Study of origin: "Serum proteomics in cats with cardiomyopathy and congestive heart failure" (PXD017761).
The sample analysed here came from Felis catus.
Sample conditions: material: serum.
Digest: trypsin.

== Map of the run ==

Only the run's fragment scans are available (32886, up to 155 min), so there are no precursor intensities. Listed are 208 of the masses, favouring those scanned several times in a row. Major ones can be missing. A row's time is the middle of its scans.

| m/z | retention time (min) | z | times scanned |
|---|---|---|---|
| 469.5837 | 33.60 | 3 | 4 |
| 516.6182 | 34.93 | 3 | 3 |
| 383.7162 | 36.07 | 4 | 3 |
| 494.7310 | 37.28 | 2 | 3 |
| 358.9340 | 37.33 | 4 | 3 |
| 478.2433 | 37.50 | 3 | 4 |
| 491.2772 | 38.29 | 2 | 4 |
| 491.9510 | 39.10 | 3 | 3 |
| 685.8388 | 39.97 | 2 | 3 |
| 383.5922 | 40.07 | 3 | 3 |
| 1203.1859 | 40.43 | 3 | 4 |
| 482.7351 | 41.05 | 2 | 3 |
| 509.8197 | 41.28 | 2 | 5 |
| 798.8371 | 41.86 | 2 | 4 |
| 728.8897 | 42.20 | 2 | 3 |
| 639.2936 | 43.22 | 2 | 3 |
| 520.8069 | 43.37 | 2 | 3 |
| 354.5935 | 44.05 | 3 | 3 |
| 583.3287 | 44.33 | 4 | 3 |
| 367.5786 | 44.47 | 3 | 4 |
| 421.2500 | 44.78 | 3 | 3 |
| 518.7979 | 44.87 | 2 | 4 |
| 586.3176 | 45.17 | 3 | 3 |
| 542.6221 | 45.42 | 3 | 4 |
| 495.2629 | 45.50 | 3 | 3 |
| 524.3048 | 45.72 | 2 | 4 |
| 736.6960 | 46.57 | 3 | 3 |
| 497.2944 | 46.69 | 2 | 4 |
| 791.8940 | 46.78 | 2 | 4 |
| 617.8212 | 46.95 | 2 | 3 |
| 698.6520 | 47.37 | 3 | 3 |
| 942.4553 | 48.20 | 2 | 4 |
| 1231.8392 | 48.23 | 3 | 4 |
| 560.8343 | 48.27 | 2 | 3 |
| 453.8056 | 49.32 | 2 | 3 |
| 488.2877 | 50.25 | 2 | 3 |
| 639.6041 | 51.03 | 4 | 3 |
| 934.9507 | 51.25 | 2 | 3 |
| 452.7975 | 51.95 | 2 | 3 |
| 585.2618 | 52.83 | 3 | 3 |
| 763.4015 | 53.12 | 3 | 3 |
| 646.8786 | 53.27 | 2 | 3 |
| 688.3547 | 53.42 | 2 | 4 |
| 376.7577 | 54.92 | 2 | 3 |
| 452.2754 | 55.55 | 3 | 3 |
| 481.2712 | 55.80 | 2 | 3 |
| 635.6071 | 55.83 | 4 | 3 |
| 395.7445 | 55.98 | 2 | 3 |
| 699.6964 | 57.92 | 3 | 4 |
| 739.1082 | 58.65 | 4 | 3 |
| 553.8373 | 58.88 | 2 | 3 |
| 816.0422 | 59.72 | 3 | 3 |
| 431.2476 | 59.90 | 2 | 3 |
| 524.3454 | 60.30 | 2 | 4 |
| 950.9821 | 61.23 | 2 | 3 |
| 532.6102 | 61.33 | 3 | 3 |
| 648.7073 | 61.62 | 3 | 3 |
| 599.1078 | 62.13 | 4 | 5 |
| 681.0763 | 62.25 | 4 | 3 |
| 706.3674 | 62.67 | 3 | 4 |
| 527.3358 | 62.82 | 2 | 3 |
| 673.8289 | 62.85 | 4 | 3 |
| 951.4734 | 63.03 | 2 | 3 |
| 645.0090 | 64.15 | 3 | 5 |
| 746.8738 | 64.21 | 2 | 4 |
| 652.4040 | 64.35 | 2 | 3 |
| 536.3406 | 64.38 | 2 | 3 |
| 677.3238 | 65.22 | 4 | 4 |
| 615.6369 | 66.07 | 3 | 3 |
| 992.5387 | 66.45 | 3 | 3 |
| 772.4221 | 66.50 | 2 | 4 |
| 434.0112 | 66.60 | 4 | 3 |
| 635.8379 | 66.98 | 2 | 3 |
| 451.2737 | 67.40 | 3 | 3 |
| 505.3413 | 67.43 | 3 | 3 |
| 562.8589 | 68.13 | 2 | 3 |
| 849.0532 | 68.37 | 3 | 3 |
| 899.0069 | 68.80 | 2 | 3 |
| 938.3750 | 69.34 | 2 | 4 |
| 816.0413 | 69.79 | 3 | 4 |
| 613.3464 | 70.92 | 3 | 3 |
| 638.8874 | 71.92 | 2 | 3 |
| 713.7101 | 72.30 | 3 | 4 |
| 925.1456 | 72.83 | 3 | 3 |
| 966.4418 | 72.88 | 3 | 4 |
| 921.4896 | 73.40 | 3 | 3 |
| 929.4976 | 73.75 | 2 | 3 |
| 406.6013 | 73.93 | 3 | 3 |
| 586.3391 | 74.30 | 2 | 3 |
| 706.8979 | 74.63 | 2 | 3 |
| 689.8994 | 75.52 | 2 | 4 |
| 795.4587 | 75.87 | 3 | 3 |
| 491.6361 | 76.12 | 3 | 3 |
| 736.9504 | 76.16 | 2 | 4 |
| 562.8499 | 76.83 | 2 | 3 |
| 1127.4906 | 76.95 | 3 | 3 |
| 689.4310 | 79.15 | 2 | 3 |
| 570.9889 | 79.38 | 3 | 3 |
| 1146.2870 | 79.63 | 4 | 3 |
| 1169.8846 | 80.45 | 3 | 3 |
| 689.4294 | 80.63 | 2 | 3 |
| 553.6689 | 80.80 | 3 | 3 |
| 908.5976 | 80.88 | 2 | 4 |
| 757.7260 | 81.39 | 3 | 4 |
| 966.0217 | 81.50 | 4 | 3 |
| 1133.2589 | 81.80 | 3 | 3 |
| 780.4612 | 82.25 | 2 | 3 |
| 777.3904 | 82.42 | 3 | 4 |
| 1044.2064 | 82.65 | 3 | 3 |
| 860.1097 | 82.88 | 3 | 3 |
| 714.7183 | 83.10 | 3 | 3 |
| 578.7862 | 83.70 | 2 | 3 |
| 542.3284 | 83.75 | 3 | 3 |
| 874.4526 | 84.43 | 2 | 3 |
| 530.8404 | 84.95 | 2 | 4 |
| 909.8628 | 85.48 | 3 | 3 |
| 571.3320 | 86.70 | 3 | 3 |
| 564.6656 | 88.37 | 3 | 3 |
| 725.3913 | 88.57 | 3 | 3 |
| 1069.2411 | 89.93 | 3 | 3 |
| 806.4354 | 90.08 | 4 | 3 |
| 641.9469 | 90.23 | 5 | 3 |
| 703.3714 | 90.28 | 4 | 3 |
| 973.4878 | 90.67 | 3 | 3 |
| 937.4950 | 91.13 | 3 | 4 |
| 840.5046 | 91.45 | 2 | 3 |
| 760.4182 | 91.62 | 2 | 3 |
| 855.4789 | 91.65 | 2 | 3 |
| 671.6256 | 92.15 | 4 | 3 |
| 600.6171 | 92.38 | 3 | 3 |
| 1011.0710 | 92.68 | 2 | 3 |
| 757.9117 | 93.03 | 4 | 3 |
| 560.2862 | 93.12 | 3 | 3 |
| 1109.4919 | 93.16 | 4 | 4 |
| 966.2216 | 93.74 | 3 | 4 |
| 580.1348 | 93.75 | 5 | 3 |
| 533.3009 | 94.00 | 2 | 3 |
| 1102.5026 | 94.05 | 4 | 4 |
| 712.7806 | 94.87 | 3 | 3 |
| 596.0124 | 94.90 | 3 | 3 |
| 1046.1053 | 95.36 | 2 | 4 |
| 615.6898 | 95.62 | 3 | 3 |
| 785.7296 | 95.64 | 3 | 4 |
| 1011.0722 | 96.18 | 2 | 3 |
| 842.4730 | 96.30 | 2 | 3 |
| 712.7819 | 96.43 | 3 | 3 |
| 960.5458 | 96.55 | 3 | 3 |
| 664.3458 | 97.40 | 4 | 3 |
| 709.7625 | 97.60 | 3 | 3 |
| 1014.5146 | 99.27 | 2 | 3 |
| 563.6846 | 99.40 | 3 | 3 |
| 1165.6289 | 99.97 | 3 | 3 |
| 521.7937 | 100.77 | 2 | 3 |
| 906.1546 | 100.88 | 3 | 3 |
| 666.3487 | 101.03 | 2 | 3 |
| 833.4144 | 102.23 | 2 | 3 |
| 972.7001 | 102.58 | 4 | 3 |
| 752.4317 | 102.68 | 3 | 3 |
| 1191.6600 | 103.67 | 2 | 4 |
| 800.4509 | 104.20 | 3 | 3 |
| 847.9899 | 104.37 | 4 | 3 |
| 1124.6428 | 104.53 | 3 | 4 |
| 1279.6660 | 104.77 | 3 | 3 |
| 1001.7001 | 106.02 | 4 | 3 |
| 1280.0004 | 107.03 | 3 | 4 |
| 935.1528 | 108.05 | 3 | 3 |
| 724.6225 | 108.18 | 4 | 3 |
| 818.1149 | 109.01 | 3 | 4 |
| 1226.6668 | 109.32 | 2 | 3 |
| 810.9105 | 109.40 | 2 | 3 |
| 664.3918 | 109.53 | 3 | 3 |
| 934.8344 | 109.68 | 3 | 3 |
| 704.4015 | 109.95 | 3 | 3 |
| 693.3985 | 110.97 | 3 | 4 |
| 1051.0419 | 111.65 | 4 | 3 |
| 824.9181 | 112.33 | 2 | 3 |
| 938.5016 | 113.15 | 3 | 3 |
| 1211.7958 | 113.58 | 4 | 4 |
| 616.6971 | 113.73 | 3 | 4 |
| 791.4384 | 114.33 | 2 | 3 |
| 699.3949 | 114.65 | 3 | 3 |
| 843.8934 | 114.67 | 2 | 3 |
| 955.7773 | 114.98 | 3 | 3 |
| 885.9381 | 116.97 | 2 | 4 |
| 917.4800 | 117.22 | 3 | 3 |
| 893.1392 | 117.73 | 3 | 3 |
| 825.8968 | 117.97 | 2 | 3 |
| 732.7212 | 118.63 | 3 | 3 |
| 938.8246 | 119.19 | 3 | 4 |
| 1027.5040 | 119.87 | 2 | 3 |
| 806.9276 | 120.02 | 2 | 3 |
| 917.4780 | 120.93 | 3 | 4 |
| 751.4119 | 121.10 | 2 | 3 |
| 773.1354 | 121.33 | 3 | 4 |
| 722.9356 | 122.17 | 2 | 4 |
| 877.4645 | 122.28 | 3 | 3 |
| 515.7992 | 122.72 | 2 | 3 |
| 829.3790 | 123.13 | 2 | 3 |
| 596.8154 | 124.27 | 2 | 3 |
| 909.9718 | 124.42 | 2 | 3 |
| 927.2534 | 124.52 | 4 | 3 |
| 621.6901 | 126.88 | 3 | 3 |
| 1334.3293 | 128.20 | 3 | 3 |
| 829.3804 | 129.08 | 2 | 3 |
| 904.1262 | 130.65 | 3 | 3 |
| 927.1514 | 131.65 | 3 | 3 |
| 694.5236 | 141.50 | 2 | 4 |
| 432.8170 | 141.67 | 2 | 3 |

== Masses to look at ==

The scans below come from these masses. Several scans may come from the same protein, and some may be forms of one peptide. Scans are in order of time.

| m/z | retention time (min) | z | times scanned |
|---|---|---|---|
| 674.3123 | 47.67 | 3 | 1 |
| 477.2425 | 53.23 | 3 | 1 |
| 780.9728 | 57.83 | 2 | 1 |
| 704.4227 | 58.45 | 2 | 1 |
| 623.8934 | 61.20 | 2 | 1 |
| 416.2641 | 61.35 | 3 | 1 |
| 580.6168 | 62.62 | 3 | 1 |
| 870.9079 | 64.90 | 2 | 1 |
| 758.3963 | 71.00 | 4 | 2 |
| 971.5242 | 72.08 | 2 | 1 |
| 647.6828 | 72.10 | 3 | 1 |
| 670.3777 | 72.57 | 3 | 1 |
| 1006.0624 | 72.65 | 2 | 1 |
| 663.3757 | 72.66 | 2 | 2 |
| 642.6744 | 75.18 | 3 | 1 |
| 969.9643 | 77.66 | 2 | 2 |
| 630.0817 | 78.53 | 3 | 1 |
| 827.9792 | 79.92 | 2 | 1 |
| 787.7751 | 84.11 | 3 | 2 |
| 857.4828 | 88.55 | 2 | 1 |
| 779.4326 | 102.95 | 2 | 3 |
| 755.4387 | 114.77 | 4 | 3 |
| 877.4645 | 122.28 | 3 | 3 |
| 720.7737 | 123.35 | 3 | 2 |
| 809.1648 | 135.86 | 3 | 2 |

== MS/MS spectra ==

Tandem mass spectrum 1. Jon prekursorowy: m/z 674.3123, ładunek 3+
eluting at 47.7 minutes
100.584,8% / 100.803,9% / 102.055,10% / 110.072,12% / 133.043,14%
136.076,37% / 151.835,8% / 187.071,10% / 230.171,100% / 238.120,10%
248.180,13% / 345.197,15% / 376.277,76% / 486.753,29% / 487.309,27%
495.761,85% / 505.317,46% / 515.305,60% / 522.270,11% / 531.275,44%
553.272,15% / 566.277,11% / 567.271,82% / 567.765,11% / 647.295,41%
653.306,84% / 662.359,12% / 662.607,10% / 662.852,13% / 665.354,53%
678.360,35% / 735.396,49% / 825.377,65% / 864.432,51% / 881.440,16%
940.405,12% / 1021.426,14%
Best hit: no reliable match

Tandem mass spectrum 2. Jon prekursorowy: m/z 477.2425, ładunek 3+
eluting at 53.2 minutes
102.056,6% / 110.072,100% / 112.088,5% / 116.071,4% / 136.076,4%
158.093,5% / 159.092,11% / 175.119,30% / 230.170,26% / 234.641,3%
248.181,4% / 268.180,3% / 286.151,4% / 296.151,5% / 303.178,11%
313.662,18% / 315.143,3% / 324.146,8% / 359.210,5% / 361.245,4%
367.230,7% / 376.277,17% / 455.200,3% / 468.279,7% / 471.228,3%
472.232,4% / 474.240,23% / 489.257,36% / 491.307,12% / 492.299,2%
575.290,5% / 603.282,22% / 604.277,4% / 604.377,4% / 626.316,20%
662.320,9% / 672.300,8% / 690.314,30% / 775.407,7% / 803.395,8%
Best hit: (+229.16)-EDESIHWQR with an M+1 precursor (fairly high)
Protein: Pregnancy zone protein-like (PZP, A0ABI7YCX2)
Peak identities: [(110.072, "immonium H"), (489.257, "y3"), (175.119, "y1"), (690.314, "b4"), (230.170, "whole tag"), (474.240, "b2"), (603.282, "b3"), (626.316, "y4"), (313.662, "y4^2+"), (303.178, "y2"), (159.092, "immonium W"), (662.320, "a4"), (803.395, "b5"), (672.300, "b4-H2O"), (324.146, "internal HW"), (775.407, "a5"), (102.056, "immonium E"), (158.093, "y1-NH3"), (296.151, "internal HW-CO"), (575.290, "a3"), (112.088, "immonium R-NH3"), (359.210, "b1"), (286.151, "y2-NH3"), (472.232, "y3-NH3"), (315.143, "internal WQ"), (471.228, "precursor-NH3^3+")]

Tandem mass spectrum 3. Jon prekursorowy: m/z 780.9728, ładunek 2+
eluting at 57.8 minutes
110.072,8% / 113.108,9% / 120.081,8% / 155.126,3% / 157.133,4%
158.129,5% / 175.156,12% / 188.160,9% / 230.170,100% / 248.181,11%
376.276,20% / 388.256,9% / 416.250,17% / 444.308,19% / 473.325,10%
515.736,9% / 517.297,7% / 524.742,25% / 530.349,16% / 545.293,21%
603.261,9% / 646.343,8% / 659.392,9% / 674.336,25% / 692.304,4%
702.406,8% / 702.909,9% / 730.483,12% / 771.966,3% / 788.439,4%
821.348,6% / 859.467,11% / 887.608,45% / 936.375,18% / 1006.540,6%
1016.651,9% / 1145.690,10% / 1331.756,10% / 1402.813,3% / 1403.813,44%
Best hit: (+229.16)-WEEPGK(+229.16)K(+229.16) (fairly high)
Protein: Complement C3 (C3, A0ABI8ASN1)
Peak identities: [(230.170, "whole tag"), (887.608, "y4"), (674.336, "b3"), (545.293, "b2"), (376.276, "y1"), (444.308, "y4^2+"), (416.250, "b1"), (1145.690, "y6"), (1016.651, "y5"), (388.256, "a1"), (646.343, "a3"), (517.297, "a2"), (771.966, "precursor-H2O^2+")]

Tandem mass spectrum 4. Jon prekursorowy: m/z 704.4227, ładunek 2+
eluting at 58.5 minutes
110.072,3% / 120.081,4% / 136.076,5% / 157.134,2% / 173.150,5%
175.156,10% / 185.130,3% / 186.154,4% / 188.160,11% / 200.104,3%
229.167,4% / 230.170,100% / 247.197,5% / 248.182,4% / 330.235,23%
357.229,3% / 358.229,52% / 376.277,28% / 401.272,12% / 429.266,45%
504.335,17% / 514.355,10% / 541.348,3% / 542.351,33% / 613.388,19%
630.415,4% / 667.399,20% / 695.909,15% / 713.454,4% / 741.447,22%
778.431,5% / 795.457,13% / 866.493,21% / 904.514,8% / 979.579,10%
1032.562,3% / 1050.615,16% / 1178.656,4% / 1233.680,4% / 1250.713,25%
Best hit: (+229.16)-QALAQYQK(+229.16) (high)
Protein: Complement C3 (C3, A0ABI8ASN1)
Peak identities: [(230.170, "whole tag"), (358.229, "b1"), (429.266, "b2"), (542.351, "b3"), (376.277, "y1"), (330.235, "a1"), (741.447, "b5"), (866.493, "y5"), (667.399, "y3"), (613.388, "b4"), (504.335, "y2"), (1050.615, "y7"), (695.909, "precursor-NH3^2+"), (795.457, "y4"), (401.272, "a2"), (514.355, "a3"), (979.579, "y6"), (904.514, "b6"), (136.076, "immonium Y"), (778.431, "y4-NH3"), (713.454, "a5"), (200.104, "internal AQ"), (185.130, "internal AL"), (1032.562, "b7"), (157.134, "internal AL-CO")]

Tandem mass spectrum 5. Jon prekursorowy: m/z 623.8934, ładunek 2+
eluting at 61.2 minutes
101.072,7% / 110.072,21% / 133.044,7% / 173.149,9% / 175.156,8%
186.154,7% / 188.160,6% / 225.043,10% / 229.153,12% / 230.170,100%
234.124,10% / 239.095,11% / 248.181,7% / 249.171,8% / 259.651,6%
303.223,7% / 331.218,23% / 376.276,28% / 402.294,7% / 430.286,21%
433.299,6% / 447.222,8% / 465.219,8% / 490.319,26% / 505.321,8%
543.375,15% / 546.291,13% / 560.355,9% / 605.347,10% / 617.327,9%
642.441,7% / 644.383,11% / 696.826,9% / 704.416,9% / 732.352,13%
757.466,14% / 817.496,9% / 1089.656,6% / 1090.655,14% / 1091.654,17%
Best hit: (+229.16)-TVLVDNK(+229.16) (high)
Protein: Joining chain of multimeric IgA and IgM (AK6, A0ABI7X8W1)
Peak identities: [(230.170, "whole tag"), (376.276, "y1"), (490.319, "y2"), (331.218, "b1"), (430.286, "b2"), (543.375, "b3"), (757.466, "b5"), (605.347, "y3"), (704.416, "y4"), (817.496, "y5"), (303.223, "a1"), (402.294, "a2"), (642.441, "b4")]

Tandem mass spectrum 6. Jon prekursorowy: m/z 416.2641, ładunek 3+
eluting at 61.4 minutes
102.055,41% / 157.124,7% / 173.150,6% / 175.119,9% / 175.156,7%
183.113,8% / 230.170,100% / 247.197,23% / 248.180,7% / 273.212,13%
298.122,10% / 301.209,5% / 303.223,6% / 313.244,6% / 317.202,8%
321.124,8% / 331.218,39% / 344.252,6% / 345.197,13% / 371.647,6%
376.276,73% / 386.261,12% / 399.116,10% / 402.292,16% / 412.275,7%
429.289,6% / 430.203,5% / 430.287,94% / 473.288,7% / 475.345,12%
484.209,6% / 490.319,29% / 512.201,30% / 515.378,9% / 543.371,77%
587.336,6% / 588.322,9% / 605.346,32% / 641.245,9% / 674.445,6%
The same neutral mass as scan 5, at another charge and at about the same time. The peaks in common include scan 5's b1, b2, b3, y1, y2 and y3.
Best hit: (+229.16)-TVLVDNK(+229.16) (high)
Protein: Joining chain of multimeric IgA and IgM (AK6, A0ABI7X8W1)
Peak identities: [(230.170, "whole tag"), (430.287, "b2"), (543.371, "b3"), (376.276, "y1"), (331.218, "b1"), (605.346, "y3"), (490.319, "y2"), (402.292, "a2"), (588.322, "y3-NH3"), (515.378, "a3"), (412.275, "b2-H2O"), (473.288, "y2-NH3"), (303.223, "a1"), (587.336, "y3-H2O")]

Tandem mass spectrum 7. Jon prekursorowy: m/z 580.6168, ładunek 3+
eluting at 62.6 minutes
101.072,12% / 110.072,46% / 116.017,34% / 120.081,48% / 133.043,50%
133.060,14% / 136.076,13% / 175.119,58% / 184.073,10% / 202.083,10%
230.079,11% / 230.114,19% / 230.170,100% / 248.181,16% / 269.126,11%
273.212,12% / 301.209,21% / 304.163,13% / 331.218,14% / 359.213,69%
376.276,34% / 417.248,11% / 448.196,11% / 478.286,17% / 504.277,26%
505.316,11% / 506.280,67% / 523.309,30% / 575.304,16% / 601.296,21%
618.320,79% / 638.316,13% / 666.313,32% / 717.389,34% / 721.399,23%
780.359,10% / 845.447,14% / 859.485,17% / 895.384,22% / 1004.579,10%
Best hit: (+229.16)-EFC(+57.02)NDQVNSLER (fairly high)
Protein: Complement C3 (C3, A0ABI8ASN1)
Peak identities: [(230.170, "whole tag"), (618.320, "y5"), (359.213, "b1"), (506.280, "b2"), (175.119, "y1"), (133.043, "immonium C(cam)"), (120.081, "immonium F"), (717.389, "y6"), (666.313, "b3"), (504.277, "y4"), (895.384, "b5"), (601.296, "y5-NH3"), (478.286, "a2"), (845.447, "y7"), (331.218, "a1"), (304.163, "y2"), (638.316, "a3"), (101.072, "immonium Q"), (230.079, "internal ND"), (417.248, "y3"), (184.073, "internal NS-H2O"), (780.359, "b4"), (202.083, "internal NS")]

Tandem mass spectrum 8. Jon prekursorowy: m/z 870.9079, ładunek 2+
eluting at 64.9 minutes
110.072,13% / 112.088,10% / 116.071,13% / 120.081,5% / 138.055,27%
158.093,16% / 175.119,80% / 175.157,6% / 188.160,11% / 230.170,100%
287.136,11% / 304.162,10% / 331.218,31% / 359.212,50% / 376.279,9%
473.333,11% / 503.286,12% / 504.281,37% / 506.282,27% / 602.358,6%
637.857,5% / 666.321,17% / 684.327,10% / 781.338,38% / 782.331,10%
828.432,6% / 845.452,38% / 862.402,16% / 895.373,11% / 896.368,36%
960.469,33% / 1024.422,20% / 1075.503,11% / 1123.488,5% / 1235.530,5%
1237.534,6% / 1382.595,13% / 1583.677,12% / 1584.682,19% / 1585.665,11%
Relative to scan 7, the neutral mass is about 0.97 Da heavier. Recurring here: scan 7's b1, b2, b3, y1, y2, y4 and y7. Shifted by that mass: scan 7's b4 to 781.338, b5 to 896.368.
Best hit: (+229.16)-EFC(+57.02)N(+0.98)DQVNSLER (high)
Protein: Complement C3 (C3, A0ABI8ASN1)
Peak identities: [(230.170, "whole tag"), (175.119, "y1"), (359.212, "b1"), (845.452, "y7"), (781.338, "b4"), (504.281, "y4"), (896.368, "b5"), (960.469, "y8"), (331.218, "a1"), (506.282, "b2"), (1024.422, "b6"), (666.321, "b3"), (158.093, "y1-NH3"), (862.402, "precursor-NH3^2+"), (1382.595, "y11"), (287.136, "y2-NH3"), (1075.503, "y9"), (112.088, "immonium R-NH3"), (304.162, "y2"), (1237.534, "b8"), (828.432, "y7-NH3"), (1235.530, "y10"), (1123.488, "b7"), (120.081, "immonium F")]

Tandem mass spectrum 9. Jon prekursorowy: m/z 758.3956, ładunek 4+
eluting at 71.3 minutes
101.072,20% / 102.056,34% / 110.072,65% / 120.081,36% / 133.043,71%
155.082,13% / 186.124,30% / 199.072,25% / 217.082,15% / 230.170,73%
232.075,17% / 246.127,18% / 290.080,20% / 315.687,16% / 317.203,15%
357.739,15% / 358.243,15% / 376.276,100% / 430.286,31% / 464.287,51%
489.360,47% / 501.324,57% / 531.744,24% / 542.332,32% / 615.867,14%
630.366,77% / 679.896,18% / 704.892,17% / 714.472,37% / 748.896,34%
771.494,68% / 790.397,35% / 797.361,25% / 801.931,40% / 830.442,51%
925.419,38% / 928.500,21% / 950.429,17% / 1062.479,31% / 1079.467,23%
Best hit: (+229.16)-QK(+229.16)PDGVFQEDGPVIHQEMTGGFR (high)
Protein: Complement C3 (C3, A0ABI8ASN1)
Peak identities: [(230.170, "whole tag"), (110.072, "immonium H"), (830.442, "b11^2+"), (464.287, "b4^2+"), (801.931, "b10^2+"), (925.419, "y8"), (120.081, "immonium F"), (102.056, "immonium E"), (542.332, "b6^2+"), (1062.479, "y9"), (797.361, "y7"), (531.744, "y9^2+"), (928.500, "b13^2+"), (101.072, "immonium Q"), (679.896, "b8^2+"), (615.867, "b7^2+")]

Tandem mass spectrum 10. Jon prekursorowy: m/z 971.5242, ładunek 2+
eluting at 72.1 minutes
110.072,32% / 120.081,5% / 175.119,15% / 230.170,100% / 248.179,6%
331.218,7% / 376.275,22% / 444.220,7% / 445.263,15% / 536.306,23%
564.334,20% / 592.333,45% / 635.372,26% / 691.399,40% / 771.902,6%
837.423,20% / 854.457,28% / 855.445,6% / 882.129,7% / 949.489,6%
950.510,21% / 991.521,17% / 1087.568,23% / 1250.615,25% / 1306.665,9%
Best hit: (+229.16)-TNFVYHLSDVC(+57.02)K(+229.16) with an M+1 precursor (high)
Protein: Joining chain of multimeric IgA and IgM (AK6, A0ABI7X8W1)
Peak identities: [(230.170, "whole tag"), (592.333, "b3"), (691.399, "b4"), (110.072, "immonium H"), (854.457, "b5"), (635.372, "y3"), (1087.568, "y7"), (536.306, "y2"), (376.275, "y1"), (950.510, "y6"), (837.423, "y5"), (564.334, "a3"), (991.521, "b6"), (445.263, "b2"), (1306.665, "b9"), (331.218, "b1"), (120.081, "immonium F")]

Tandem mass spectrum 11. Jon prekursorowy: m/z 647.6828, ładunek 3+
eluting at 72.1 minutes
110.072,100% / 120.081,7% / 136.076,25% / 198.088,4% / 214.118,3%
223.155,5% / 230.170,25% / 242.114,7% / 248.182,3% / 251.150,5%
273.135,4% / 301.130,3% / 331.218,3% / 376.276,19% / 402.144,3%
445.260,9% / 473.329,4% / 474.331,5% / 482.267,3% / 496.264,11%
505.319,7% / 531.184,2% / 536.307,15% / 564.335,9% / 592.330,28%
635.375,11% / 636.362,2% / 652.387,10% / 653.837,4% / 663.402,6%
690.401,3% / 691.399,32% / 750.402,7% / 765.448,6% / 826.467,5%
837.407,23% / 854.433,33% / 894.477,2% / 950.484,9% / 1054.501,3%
Best hit: (+229.16)-TNFVYHLSDVC(+57.02)K(+229.16) (high)
Protein: Joining chain of multimeric IgA and IgM (AK6, A0ABI7X8W1)
Peak identities: [(110.072, "immonium H"), (691.399, "b4"), (592.330, "b3"), (136.076, "immonium Y"), (230.170, "whole tag"), (376.276, "y1"), (536.307, "y2"), (635.375, "y3"), (496.264, "b6^2+"), (445.260, "b2"), (564.335, "a3"), (120.081, "immonium F"), (750.402, "y4"), (663.402, "a4"), (251.150, "internal HL"), (223.155, "internal HL-CO"), (653.837, "b9^2+"), (273.135, "internal YH-CO"), (301.130, "internal YH"), (331.218, "b1")]

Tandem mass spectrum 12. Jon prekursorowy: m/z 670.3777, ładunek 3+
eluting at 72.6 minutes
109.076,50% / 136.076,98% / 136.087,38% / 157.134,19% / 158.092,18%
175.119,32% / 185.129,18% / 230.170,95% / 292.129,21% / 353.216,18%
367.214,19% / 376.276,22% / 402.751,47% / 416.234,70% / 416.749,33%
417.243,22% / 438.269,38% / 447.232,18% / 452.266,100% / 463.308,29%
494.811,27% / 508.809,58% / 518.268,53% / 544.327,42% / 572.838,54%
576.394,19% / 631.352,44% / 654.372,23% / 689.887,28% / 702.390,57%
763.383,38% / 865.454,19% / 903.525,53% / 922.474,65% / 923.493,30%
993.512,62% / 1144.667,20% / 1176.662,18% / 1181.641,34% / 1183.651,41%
Best hit: (+229.16)-RPYSVAIAGYALAQSGR (high)
Protein: Complement C3 (C3, A0ABI8ASN1)
Peak identities: [(452.266, "b6^2+"), (136.076, "immonium Y"), (230.170, "whole tag"), (922.474, "y9"), (993.512, "y10"), (508.809, "b7^2+"), (702.390, "y7"), (572.838, "b9^2+"), (518.268, "y5"), (903.525, "b6"), (631.352, "y6"), (544.327, "b8^2+"), (416.749, "b5^2+"), (175.119, "y1"), (689.887, "b11^2+"), (654.372, "b10^2+"), (292.129, "internal AGY"), (1144.667, "b9"), (367.214, "b4^2+"), (157.134, "internal AI-CO"), (865.454, "y8"), (447.232, "y4"), (158.092, "y1-NH3"), (185.129, "internal AI")]

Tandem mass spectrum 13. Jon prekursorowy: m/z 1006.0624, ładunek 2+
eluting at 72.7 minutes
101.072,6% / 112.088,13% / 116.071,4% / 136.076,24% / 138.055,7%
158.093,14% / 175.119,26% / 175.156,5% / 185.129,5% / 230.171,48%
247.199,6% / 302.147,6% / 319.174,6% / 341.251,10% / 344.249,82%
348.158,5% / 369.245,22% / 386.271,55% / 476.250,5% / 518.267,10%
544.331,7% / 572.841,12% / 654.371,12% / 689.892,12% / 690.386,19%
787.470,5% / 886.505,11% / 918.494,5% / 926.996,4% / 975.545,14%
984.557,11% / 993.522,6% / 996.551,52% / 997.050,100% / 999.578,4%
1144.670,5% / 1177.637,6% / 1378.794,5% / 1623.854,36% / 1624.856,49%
Best hit: (+229.16)-RPYSVAIAGYALAQSGR with an M+2 precursor (high)
Protein: Complement C3 (C3, A0ABI8ASN1)
Peak identities: [(997.050, "precursor-NH3^2+ M+1"), (386.271, "b1"), (996.551, "precursor-NH3^2+"), (1624.856, "y16 M+1"), (230.171, "whole tag"), (1623.854, "y16"), (175.119, "y1"), (136.076, "immonium Y"), (158.093, "y1-NH3"), (112.088, "immonium R-NH3"), (689.892, "b11^2+"), (654.371, "b10^2+"), (572.841, "b9^2+"), (886.505, "b6-NH3"), (518.267, "y5"), (544.331, "b8^2+"), (993.522, "y10"), (1177.637, "y12"), (319.174, "y3"), (302.147, "y3-NH3"), (101.072, "immonium Q"), (185.129, "internal AI"), (1144.670, "b9"), (348.158, "internal PYS"), (1378.794, "b11"), (999.578, "b7-NH3")]

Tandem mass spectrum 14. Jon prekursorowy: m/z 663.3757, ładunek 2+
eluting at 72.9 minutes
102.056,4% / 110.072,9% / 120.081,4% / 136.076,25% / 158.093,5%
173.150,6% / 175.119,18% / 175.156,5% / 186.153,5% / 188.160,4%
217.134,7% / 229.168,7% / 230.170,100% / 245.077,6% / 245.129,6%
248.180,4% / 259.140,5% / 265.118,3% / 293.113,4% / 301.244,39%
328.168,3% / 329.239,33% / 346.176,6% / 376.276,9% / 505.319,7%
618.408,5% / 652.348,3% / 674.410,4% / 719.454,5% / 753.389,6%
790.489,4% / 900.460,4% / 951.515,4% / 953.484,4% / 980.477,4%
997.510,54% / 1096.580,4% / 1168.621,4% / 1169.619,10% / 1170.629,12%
Best hit: (+229.16)-VPFTYGGVTR (high)
Protein: Joining chain of multimeric IgA and IgM (AK6, A0ABI7X8W1)
Peak identities: [(230.170, "whole tag"), (997.510, "y9"), (301.244, "a1"), (329.239, "b1"), (136.076, "immonium Y"), (175.119, "y1"), (217.134, "internal PF-CO"), (753.389, "y7"), (346.176, "internal PFT"), (245.129, "internal PF"), (259.140, "y2-NH3"), (158.093, "y1-NH3"), (951.515, "b7"), (120.081, "immonium F"), (980.477, "y9-NH3"), (900.460, "y8"), (674.410, "b4"), (652.348, "y6"), (265.118, "internal TY"), (328.168, "internal PFT-H2O")]

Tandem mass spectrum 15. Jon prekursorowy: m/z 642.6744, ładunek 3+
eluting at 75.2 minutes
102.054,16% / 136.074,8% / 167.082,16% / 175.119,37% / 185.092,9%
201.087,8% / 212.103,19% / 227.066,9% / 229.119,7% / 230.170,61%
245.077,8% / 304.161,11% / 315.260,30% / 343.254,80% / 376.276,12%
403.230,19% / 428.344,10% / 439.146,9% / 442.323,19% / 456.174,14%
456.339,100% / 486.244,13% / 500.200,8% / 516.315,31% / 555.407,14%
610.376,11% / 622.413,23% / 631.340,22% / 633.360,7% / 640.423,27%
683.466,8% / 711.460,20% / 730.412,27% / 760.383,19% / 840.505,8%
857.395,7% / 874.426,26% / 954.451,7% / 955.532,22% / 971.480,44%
Best hit: (+229.16)-IIPSAEDPNEDIVER (high)
Protein: Joining chain of multimeric IgA and IgM (AK6, A0ABI7X8W1)
Peak identities: [(456.339, "b2"), (343.254, "b1"), (230.170, "whole tag"), (971.480, "y8"), (175.119, "y1"), (516.315, "y4"), (315.260, "a1"), (640.423, "b4"), (874.426, "y7"), (622.413, "b4-H2O"), (631.340, "y5"), (955.532, "b7"), (711.460, "b5"), (760.383, "y6"), (212.103, "internal PN"), (403.230, "y3"), (102.054, "immonium E"), (167.082, "internal PS-H2O"), (456.174, "internal EDPN"), (486.244, "y8^2+"), (304.161, "y2"), (428.344, "a2"), (227.066, "internal ED-H2O"), (185.092, "internal PS"), (201.087, "internal AE"), (683.466, "a5"), (840.505, "b6"), (500.200, "internal PSAED"), (245.077, "internal ED"), (857.395, "y7-NH3"), (229.119, "internal DI"), (954.451, "y8-NH3")]

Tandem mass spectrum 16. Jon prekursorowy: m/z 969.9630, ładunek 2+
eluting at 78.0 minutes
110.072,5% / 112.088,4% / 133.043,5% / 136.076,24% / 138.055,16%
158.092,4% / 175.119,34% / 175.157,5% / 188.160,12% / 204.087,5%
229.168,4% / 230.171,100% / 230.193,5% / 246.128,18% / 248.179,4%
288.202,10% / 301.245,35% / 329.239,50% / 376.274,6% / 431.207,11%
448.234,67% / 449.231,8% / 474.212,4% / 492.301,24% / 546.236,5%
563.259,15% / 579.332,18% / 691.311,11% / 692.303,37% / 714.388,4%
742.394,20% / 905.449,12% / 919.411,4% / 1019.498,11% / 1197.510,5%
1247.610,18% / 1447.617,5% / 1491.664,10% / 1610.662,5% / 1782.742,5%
Best hit: (+229.16)-VYSYYNLDEN(+0.98)C(+57.02)IR (high)
Protein: Complement C3 (C3, A0ABI8ASN1)
Peak identities: [(230.171, "whole tag"), (448.234, "y3"), (329.239, "b1"), (692.303, "y5"), (301.245, "a1"), (175.119, "y1"), (136.076, "immonium Y"), (492.301, "b2"), (742.394, "b4"), (579.332, "b3"), (1247.610, "b8"), (563.259, "y4"), (905.449, "b5"), (431.207, "y3-NH3"), (1019.498, "b6"), (288.202, "y2"), (1491.664, "b10"), (133.043, "immonium C(cam)"), (1610.662, "y12"), (1447.617, "y11"), (1197.510, "y9"), (546.236, "y4-NH3"), (112.088, "immonium R-NH3"), (158.092, "y1-NH3")]

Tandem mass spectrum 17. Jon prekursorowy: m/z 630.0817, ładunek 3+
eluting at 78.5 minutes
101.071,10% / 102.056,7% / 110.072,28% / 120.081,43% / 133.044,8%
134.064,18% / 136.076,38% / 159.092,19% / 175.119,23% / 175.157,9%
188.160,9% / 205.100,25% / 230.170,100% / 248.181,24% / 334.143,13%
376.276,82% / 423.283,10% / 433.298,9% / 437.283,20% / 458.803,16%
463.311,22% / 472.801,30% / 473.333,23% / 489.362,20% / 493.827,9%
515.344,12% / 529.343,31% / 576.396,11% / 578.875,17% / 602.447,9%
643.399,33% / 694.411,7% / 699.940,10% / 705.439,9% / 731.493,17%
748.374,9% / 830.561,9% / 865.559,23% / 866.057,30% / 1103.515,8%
Best hit: (+229.16)-IK(+229.16)QTREALIK(+229.16) with an M+1 precursor (low) or (+229.16)-QK(+229.16)SIQIELLK(+229.16) with an M+1 precursor (very low)
Protein: Inter-alpha-trypsin inhibitor heavy chain H4 (ITIH4, Q3T052, Bos taurus), a common contaminant, if the peptide is right
Peak identities for the first candidate: [(230.170, "whole tag"), (376.276, "y1"), (643.399, "b7^2+"), (489.362, "y2"), (101.071, "immonium Q"), (699.940, "b8^2+"), (602.447, "y3"), (102.056, "immonium E")]

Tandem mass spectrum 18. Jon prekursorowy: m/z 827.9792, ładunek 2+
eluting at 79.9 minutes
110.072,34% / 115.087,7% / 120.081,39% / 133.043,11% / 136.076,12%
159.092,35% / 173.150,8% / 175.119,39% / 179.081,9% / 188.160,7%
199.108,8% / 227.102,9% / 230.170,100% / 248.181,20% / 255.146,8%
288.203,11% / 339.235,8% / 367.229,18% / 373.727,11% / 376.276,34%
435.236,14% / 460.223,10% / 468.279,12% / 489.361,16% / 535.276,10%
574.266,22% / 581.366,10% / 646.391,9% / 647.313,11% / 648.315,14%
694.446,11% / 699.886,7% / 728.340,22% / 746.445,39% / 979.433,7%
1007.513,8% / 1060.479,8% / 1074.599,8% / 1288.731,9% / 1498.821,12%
Best hit: (+229.16)-HTILWESASLLR (high)
Protein: Complement C3 (C3, A0ABI8ASN1)
Peak identities: [(230.170, "whole tag"), (175.119, "y1"), (159.092, "immonium W"), (110.072, "immonium H"), (367.229, "b1"), (468.279, "b2"), (694.446, "b4"), (288.203, "y2"), (581.366, "b3"), (646.391, "y6"), (1288.731, "y11"), (339.235, "a1"), (1074.599, "y9")]

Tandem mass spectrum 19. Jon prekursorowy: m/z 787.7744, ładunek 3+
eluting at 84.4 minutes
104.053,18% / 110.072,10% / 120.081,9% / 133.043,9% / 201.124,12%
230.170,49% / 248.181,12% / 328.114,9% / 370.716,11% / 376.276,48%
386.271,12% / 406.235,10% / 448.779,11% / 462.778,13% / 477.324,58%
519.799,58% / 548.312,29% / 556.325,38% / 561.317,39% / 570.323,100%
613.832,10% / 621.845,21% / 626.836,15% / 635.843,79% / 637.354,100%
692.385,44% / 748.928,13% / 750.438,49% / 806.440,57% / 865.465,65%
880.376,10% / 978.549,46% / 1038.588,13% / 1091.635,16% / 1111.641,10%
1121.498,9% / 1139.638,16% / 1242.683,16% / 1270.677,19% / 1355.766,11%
Best hit: (+229.16)-RPQEALNTMILDIC(+57.02)TK(+229.16) (high)
Protein: Complement C3 (C3, A0ABI8ASN1)
Peak identities: [(637.354, "y3"), (570.323, "b8^2+"), (635.843, "b9^2+"), (865.465, "y5"), (477.324, "y2"), (519.799, "b7^2+"), (806.440, "b12^2+"), (230.170, "whole tag"), (750.438, "y4"), (376.276, "y1"), (978.549, "y6"), (692.385, "b10^2+"), (561.317, "b8-H2O^2+"), (1270.677, "b9"), (104.053, "immonium M"), (1242.683, "a9"), (1091.635, "y7"), (1139.638, "b8"), (626.836, "b9-H2O^2+"), (462.778, "b6^2+"), (748.928, "b11^2+"), (1038.588, "b7"), (386.271, "b1"), (370.716, "b4^2+"), (406.235, "b5^2+"), (1111.641, "a8"), (133.043, "immonium C(cam)")]

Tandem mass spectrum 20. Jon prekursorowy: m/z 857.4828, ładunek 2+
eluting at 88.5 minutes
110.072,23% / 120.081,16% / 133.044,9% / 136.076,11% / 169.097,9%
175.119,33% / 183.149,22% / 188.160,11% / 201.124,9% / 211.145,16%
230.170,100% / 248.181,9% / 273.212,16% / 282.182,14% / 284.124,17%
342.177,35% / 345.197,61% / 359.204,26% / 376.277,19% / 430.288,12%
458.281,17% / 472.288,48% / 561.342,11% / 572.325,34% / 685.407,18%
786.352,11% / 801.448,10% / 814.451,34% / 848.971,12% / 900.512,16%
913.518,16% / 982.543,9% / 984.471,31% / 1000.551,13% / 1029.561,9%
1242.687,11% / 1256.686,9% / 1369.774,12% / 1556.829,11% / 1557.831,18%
Best hit: (+229.16)-DLNLEVSIELPSR (high)
Protein: Complement C3 (C3, A0ABI8ASN1)
Peak identities: [(230.170, "whole tag"), (345.197, "b1"), (472.288, "y4"), (342.177, "y3-NH3"), (814.451, "b5"), (572.325, "b3"), (175.119, "y1"), (359.204, "y3"), (183.149, "internal LP-CO"), (685.407, "b4"), (458.281, "b2"), (913.518, "b6"), (211.145, "internal LP"), (900.512, "y8"), (1000.551, "b7"), (1369.774, "y12"), (848.971, "precursor-NH3^2+"), (430.288, "a2"), (1242.687, "b9"), (801.448, "y7"), (1256.686, "y11"), (982.543, "b7-H2O"), (201.124, "internal SI"), (1029.561, "y9")]

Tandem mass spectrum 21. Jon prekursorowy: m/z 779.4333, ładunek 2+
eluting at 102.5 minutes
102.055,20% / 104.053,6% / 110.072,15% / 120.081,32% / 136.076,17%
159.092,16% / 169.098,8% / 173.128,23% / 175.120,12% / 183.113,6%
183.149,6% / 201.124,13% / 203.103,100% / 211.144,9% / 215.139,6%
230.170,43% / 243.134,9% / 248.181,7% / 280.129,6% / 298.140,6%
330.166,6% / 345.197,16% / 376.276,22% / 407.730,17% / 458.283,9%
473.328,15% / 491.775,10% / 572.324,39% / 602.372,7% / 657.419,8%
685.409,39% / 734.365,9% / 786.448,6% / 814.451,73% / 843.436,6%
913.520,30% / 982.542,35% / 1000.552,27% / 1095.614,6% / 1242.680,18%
Relative to scan 20, the neutral mass is about 156.10 Da lighter. Recurring here: scan 20's b1, b2, b3, b4, b5, b6, b7 and b9. Moved by the same mass: that scan's y3 to 203.103 (y2 here).
Best hit: (+229.16)-DLNLEVSIELPS (high)
Protein: Complement C3 (C3, A0ABI8ASN1)
Peak identities: [(203.103, "y2"), (814.451, "b5"), (230.170, "whole tag"), (685.409, "b4"), (572.324, "b3"), (982.542, "b7-H2O"), (913.520, "b6"), (1000.552, "b7"), (173.128, "internal SI-CO"), (102.055, "immonium E"), (1242.680, "b9"), (345.197, "b1"), (201.124, "internal SI"), (243.134, "internal LE"), (211.144, "internal LP"), (458.283, "b2"), (183.149, "internal LP-CO"), (330.166, "internal SIE"), (215.139, "internal LE-CO"), (183.113, "internal SI-H2O")]

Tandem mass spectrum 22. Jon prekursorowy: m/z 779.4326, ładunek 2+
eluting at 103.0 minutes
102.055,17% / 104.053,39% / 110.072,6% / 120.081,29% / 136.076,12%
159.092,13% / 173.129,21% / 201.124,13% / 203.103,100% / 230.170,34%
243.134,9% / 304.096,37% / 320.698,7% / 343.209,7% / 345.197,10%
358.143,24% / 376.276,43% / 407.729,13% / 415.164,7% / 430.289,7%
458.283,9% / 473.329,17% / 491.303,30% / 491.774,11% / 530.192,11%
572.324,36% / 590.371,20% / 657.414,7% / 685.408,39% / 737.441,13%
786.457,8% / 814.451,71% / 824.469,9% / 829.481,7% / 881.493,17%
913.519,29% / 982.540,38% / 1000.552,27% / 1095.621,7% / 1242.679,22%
Same precursor as scan 21 and at about the same time. Shared peaks include scan 21's b2, b3, b4, b5, b6, b7, b9 and y2.
Best hit: (+229.16)-DLNLEVSIELPS (high)
Protein: Complement C3 (C3, A0ABI8ASN1)
Peak identities: [(203.103, "y2"), (814.451, "b5"), (685.408, "b4"), (982.540, "b7-H2O"), (572.324, "b3"), (230.170, "whole tag"), (913.519, "b6"), (1000.552, "b7"), (1242.679, "b9"), (173.129, "internal SI-CO"), (102.055, "immonium E"), (201.124, "internal SI"), (345.197, "b1"), (458.283, "b2"), (243.134, "internal LE"), (786.457, "a5"), (1095.621, "b8-H2O"), (657.414, "a4"), (430.289, "a2")]

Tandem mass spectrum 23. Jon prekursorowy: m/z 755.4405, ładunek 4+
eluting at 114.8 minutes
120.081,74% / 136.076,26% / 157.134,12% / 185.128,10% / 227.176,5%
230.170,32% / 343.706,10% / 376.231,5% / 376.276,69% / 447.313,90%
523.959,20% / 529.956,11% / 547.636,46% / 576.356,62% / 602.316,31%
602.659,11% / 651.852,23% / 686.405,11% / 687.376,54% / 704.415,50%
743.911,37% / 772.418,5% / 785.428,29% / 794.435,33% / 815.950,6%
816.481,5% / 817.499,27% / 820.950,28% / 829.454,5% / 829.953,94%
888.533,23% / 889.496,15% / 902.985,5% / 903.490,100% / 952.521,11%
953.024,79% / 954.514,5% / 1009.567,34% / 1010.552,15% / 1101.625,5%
Best hit: (+229.16)-ENEEK(+229.16)DVALTAFVLIALQEAK(+229.16) (high)
Protein: Complement C3 (C3, A0ABI8ASN1)
Peak identities: [(903.490, "b12^2+"), (829.953, "b11^2+"), (447.313, "y2"), (953.024, "b13^2+"), (120.081, "immonium F"), (376.276, "y1"), (576.356, "y3"), (687.376, "b8^2+"), (704.415, "y4"), (743.911, "b9^2+"), (1009.567, "b14^2+"), (794.435, "b10^2+"), (230.170, "whole tag"), (602.316, "b6^2+"), (785.428, "b10-H2O^2+"), (820.950, "b11-H2O^2+"), (817.499, "y5"), (888.533, "y6"), (651.852, "b7^2+"), (157.134, "internal AL-CO"), (686.405, "y4-H2O"), (185.128, "internal AL"), (343.706, "y4-H2O^2+"), (227.176, "internal LI"), (1101.625, "b16^2+")]

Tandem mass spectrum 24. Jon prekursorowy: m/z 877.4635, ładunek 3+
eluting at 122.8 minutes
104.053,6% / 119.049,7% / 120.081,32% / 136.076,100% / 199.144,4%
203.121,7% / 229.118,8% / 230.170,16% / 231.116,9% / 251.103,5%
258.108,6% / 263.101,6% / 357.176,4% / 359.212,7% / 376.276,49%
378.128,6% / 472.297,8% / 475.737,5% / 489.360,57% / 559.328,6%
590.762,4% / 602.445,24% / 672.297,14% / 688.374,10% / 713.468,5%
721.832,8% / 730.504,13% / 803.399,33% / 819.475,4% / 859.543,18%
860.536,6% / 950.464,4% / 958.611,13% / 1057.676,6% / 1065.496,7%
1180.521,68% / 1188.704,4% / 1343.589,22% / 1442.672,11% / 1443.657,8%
Best hit: (+229.16)-ELSEDFDDYVMVVEQIIK(+229.16) (high)
Protein: Complement C3 (C3, A0ABI8ASN1)
Peak identities: [(136.076, "immonium Y"), (1180.521, "b8"), (489.360, "y2"), (376.276, "y1"), (803.399, "b5"), (120.081, "immonium F"), (602.445, "y3"), (1343.589, "b9"), (859.543, "y5"), (230.170, "whole tag"), (958.611, "y6"), (730.504, "y4"), (688.374, "b4"), (231.116, "internal VM"), (229.118, "internal VE"), (472.297, "b2"), (1065.496, "b7"), (359.212, "b1"), (203.121, "internal VM-CO"), (104.053, "immonium M"), (378.128, "internal DFD"), (258.108, "internal EQ"), (263.101, "internal DF"), (559.328, "b3"), (1057.676, "y7"), (713.468, "y4-NH3"), (199.144, "internal VV"), (950.464, "b6"), (357.176, "internal VEQ")]

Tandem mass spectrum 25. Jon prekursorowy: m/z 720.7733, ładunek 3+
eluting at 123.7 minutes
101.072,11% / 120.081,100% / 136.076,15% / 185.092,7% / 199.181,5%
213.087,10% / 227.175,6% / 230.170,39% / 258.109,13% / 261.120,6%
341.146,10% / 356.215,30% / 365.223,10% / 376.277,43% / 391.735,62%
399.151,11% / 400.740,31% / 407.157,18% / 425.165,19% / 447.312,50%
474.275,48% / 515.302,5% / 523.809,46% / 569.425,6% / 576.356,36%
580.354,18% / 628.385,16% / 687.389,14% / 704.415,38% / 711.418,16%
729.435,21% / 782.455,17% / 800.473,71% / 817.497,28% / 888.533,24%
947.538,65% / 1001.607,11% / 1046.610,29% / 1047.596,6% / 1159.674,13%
Relative to scan 23, the neutral mass is about 858.43 Da lighter. Recurring here: that scan's y1, y2, y3, y4, y5 and y6.
Best hit: (+229.16)-DVALTAFVLIALQEAK(+229.16) (high)
Protein: Complement C3 (C3, A0ABI8ASN1)
Peak identities: [(120.081, "immonium F"), (800.473, "b6"), (947.538, "b7"), (447.312, "y2"), (376.277, "y1"), (230.170, "whole tag"), (704.415, "y4"), (576.356, "y3"), (400.740, "y5-NH3^2+"), (1046.610, "b8"), (817.497, "y5"), (888.533, "y6"), (729.435, "b5"), (782.455, "b6-H2O"), (711.418, "b5-H2O"), (628.385, "b4"), (687.389, "y4-NH3"), (258.109, "internal QE"), (101.072, "immonium Q"), (1001.607, "y7"), (227.175, "internal LI"), (515.302, "b3"), (199.181, "internal LI-CO")]

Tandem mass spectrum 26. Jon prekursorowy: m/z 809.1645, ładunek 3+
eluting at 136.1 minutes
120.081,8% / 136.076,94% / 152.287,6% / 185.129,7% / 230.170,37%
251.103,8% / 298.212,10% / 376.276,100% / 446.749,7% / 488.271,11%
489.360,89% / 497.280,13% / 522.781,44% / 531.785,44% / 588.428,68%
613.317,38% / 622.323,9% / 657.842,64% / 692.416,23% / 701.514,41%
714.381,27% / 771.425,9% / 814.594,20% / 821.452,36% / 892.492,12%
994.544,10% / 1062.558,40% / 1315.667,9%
Best hit: (+229.16)-LYSVEATSYALLALLVLK(+229.16) (fairly high)
Protein: Complement C3 (C3, A0ABI8ASN1)
Peak identities: [(376.276, "y1"), (136.076, "immonium Y"), (489.360, "y2"), (588.428, "y3"), (701.514, "y4"), (1062.558, "b8-H2O"), (230.170, "whole tag"), (821.452, "b5"), (692.416, "b4"), (814.594, "y5"), (892.492, "b6"), (298.212, "internal ALL"), (251.103, "internal YS"), (185.129, "internal AL")]

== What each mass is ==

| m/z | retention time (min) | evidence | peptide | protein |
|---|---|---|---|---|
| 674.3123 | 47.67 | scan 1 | unknown | - |
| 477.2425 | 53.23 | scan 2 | (+229.16)-EDESIHWQR with an M+1 precursor | PZP |
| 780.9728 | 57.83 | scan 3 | (+229.16)-WEEPGK(+229.16)K(+229.16) | Complement C3 (A0ABI8ASN1) |
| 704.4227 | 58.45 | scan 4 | (+229.16)-QALAQYQK(+229.16) | Complement C3 (A0ABI8ASN1) |
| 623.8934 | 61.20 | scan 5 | (+229.16)-TVLVDNK(+229.16) | AK6 |
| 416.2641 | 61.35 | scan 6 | (+229.16)-TVLVDNK(+229.16) | AK6 |
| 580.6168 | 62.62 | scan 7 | (+229.16)-EFC(+57.02)NDQVNSLER | Complement C3 (A0ABI8ASN1) |
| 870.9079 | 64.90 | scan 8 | (+229.16)-EFC(+57.02)N(+0.98)DQVNSLER | Complement C3 (A0ABI8ASN1) |
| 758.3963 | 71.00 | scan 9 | (+229.16)-QK(+229.16)PDGVFQEDGPVIHQEMTGGFR | Complement C3 (A0ABI8ASN1) |
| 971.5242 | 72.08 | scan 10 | (+229.16)-TNFVYHLSDVC(+57.02)K(+229.16) with an M+1 precursor | AK6 |
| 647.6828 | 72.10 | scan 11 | (+229.16)-TNFVYHLSDVC(+57.02)K(+229.16) | AK6 |
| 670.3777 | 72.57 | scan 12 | (+229.16)-RPYSVAIAGYALAQSGR | Complement C3 (A0ABI8ASN1) |
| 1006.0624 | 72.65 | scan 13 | (+229.16)-RPYSVAIAGYALAQSGR with an M+2 precursor | Complement C3 (A0ABI8ASN1) |
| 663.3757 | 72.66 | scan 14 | (+229.16)-VPFTYGGVTR | AK6 |
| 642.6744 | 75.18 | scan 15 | (+229.16)-IIPSAEDPNEDIVER | AK6 |
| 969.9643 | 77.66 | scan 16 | (+229.16)-VYSYYNLDEN(+0.98)C(+57.02)IR | Complement C3 (A0ABI8ASN1) |
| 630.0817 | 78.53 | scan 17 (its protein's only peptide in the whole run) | (+229.16)-IK(+229.16)QTREALIK(+229.16) with an M+1 precursor (only a guess) | ITIH4 of Bos taurus, a contaminant, if the peptide is right (rests on one peptide) |
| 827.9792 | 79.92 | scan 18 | (+229.16)-HTILWESASLLR | Complement C3 (A0ABI8ASN1) |
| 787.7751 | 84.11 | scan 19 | (+229.16)-RPQEALNTMILDIC(+57.02)TK(+229.16) | Complement C3 (A0ABI8ASN1) |
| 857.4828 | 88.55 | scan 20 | (+229.16)-DLNLEVSIELPSR | Complement C3 (A0ABI8ASN1) |
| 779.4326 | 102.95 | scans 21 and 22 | (+229.16)-DLNLEVSIELPS | Complement C3 (A0ABI8ASN1) |
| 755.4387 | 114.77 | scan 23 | (+229.16)-ENEEK(+229.16)DVALTAFVLIALQEAK(+229.16) | Complement C3 (A0ABI8ASN1) |
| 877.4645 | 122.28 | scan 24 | (+229.16)-ELSEDFDDYVMVVEQIIK(+229.16) | Complement C3 (A0ABI8ASN1) |
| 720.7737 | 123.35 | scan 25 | (+229.16)-DVALTAFVLIALQEAK(+229.16) | Complement C3 (A0ABI8ASN1) |
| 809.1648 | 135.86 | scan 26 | (+229.16)-LYSVEATSYALLALLVLK(+229.16) | Complement C3 (A0ABI8ASN1) |

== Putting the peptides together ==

- Scans 3, 4, 7, 8, 9, 12, 13, 16, 18, 19, 20, 21, 22, 23, 24, 25 and 26: 14 peptides of Complement C3 (C3, A0ABI8ASN1). These scans cover residues 1113-1168, 1186-1202, 1221-1245, 1355-1362, 1369-1381, 1387-1398, 1454-1469, 1557-1569 and 1631-1648 of its 1741 residues.
- Scans 5, 6, 10, 11, 14 and 15: 4 peptides of Joining chain of multimeric IgA and IgM (AK6, A0ABI7X8W1). These scans cover residues 98-104, 114-128, 151-162 and 204-213 of its 227 residues.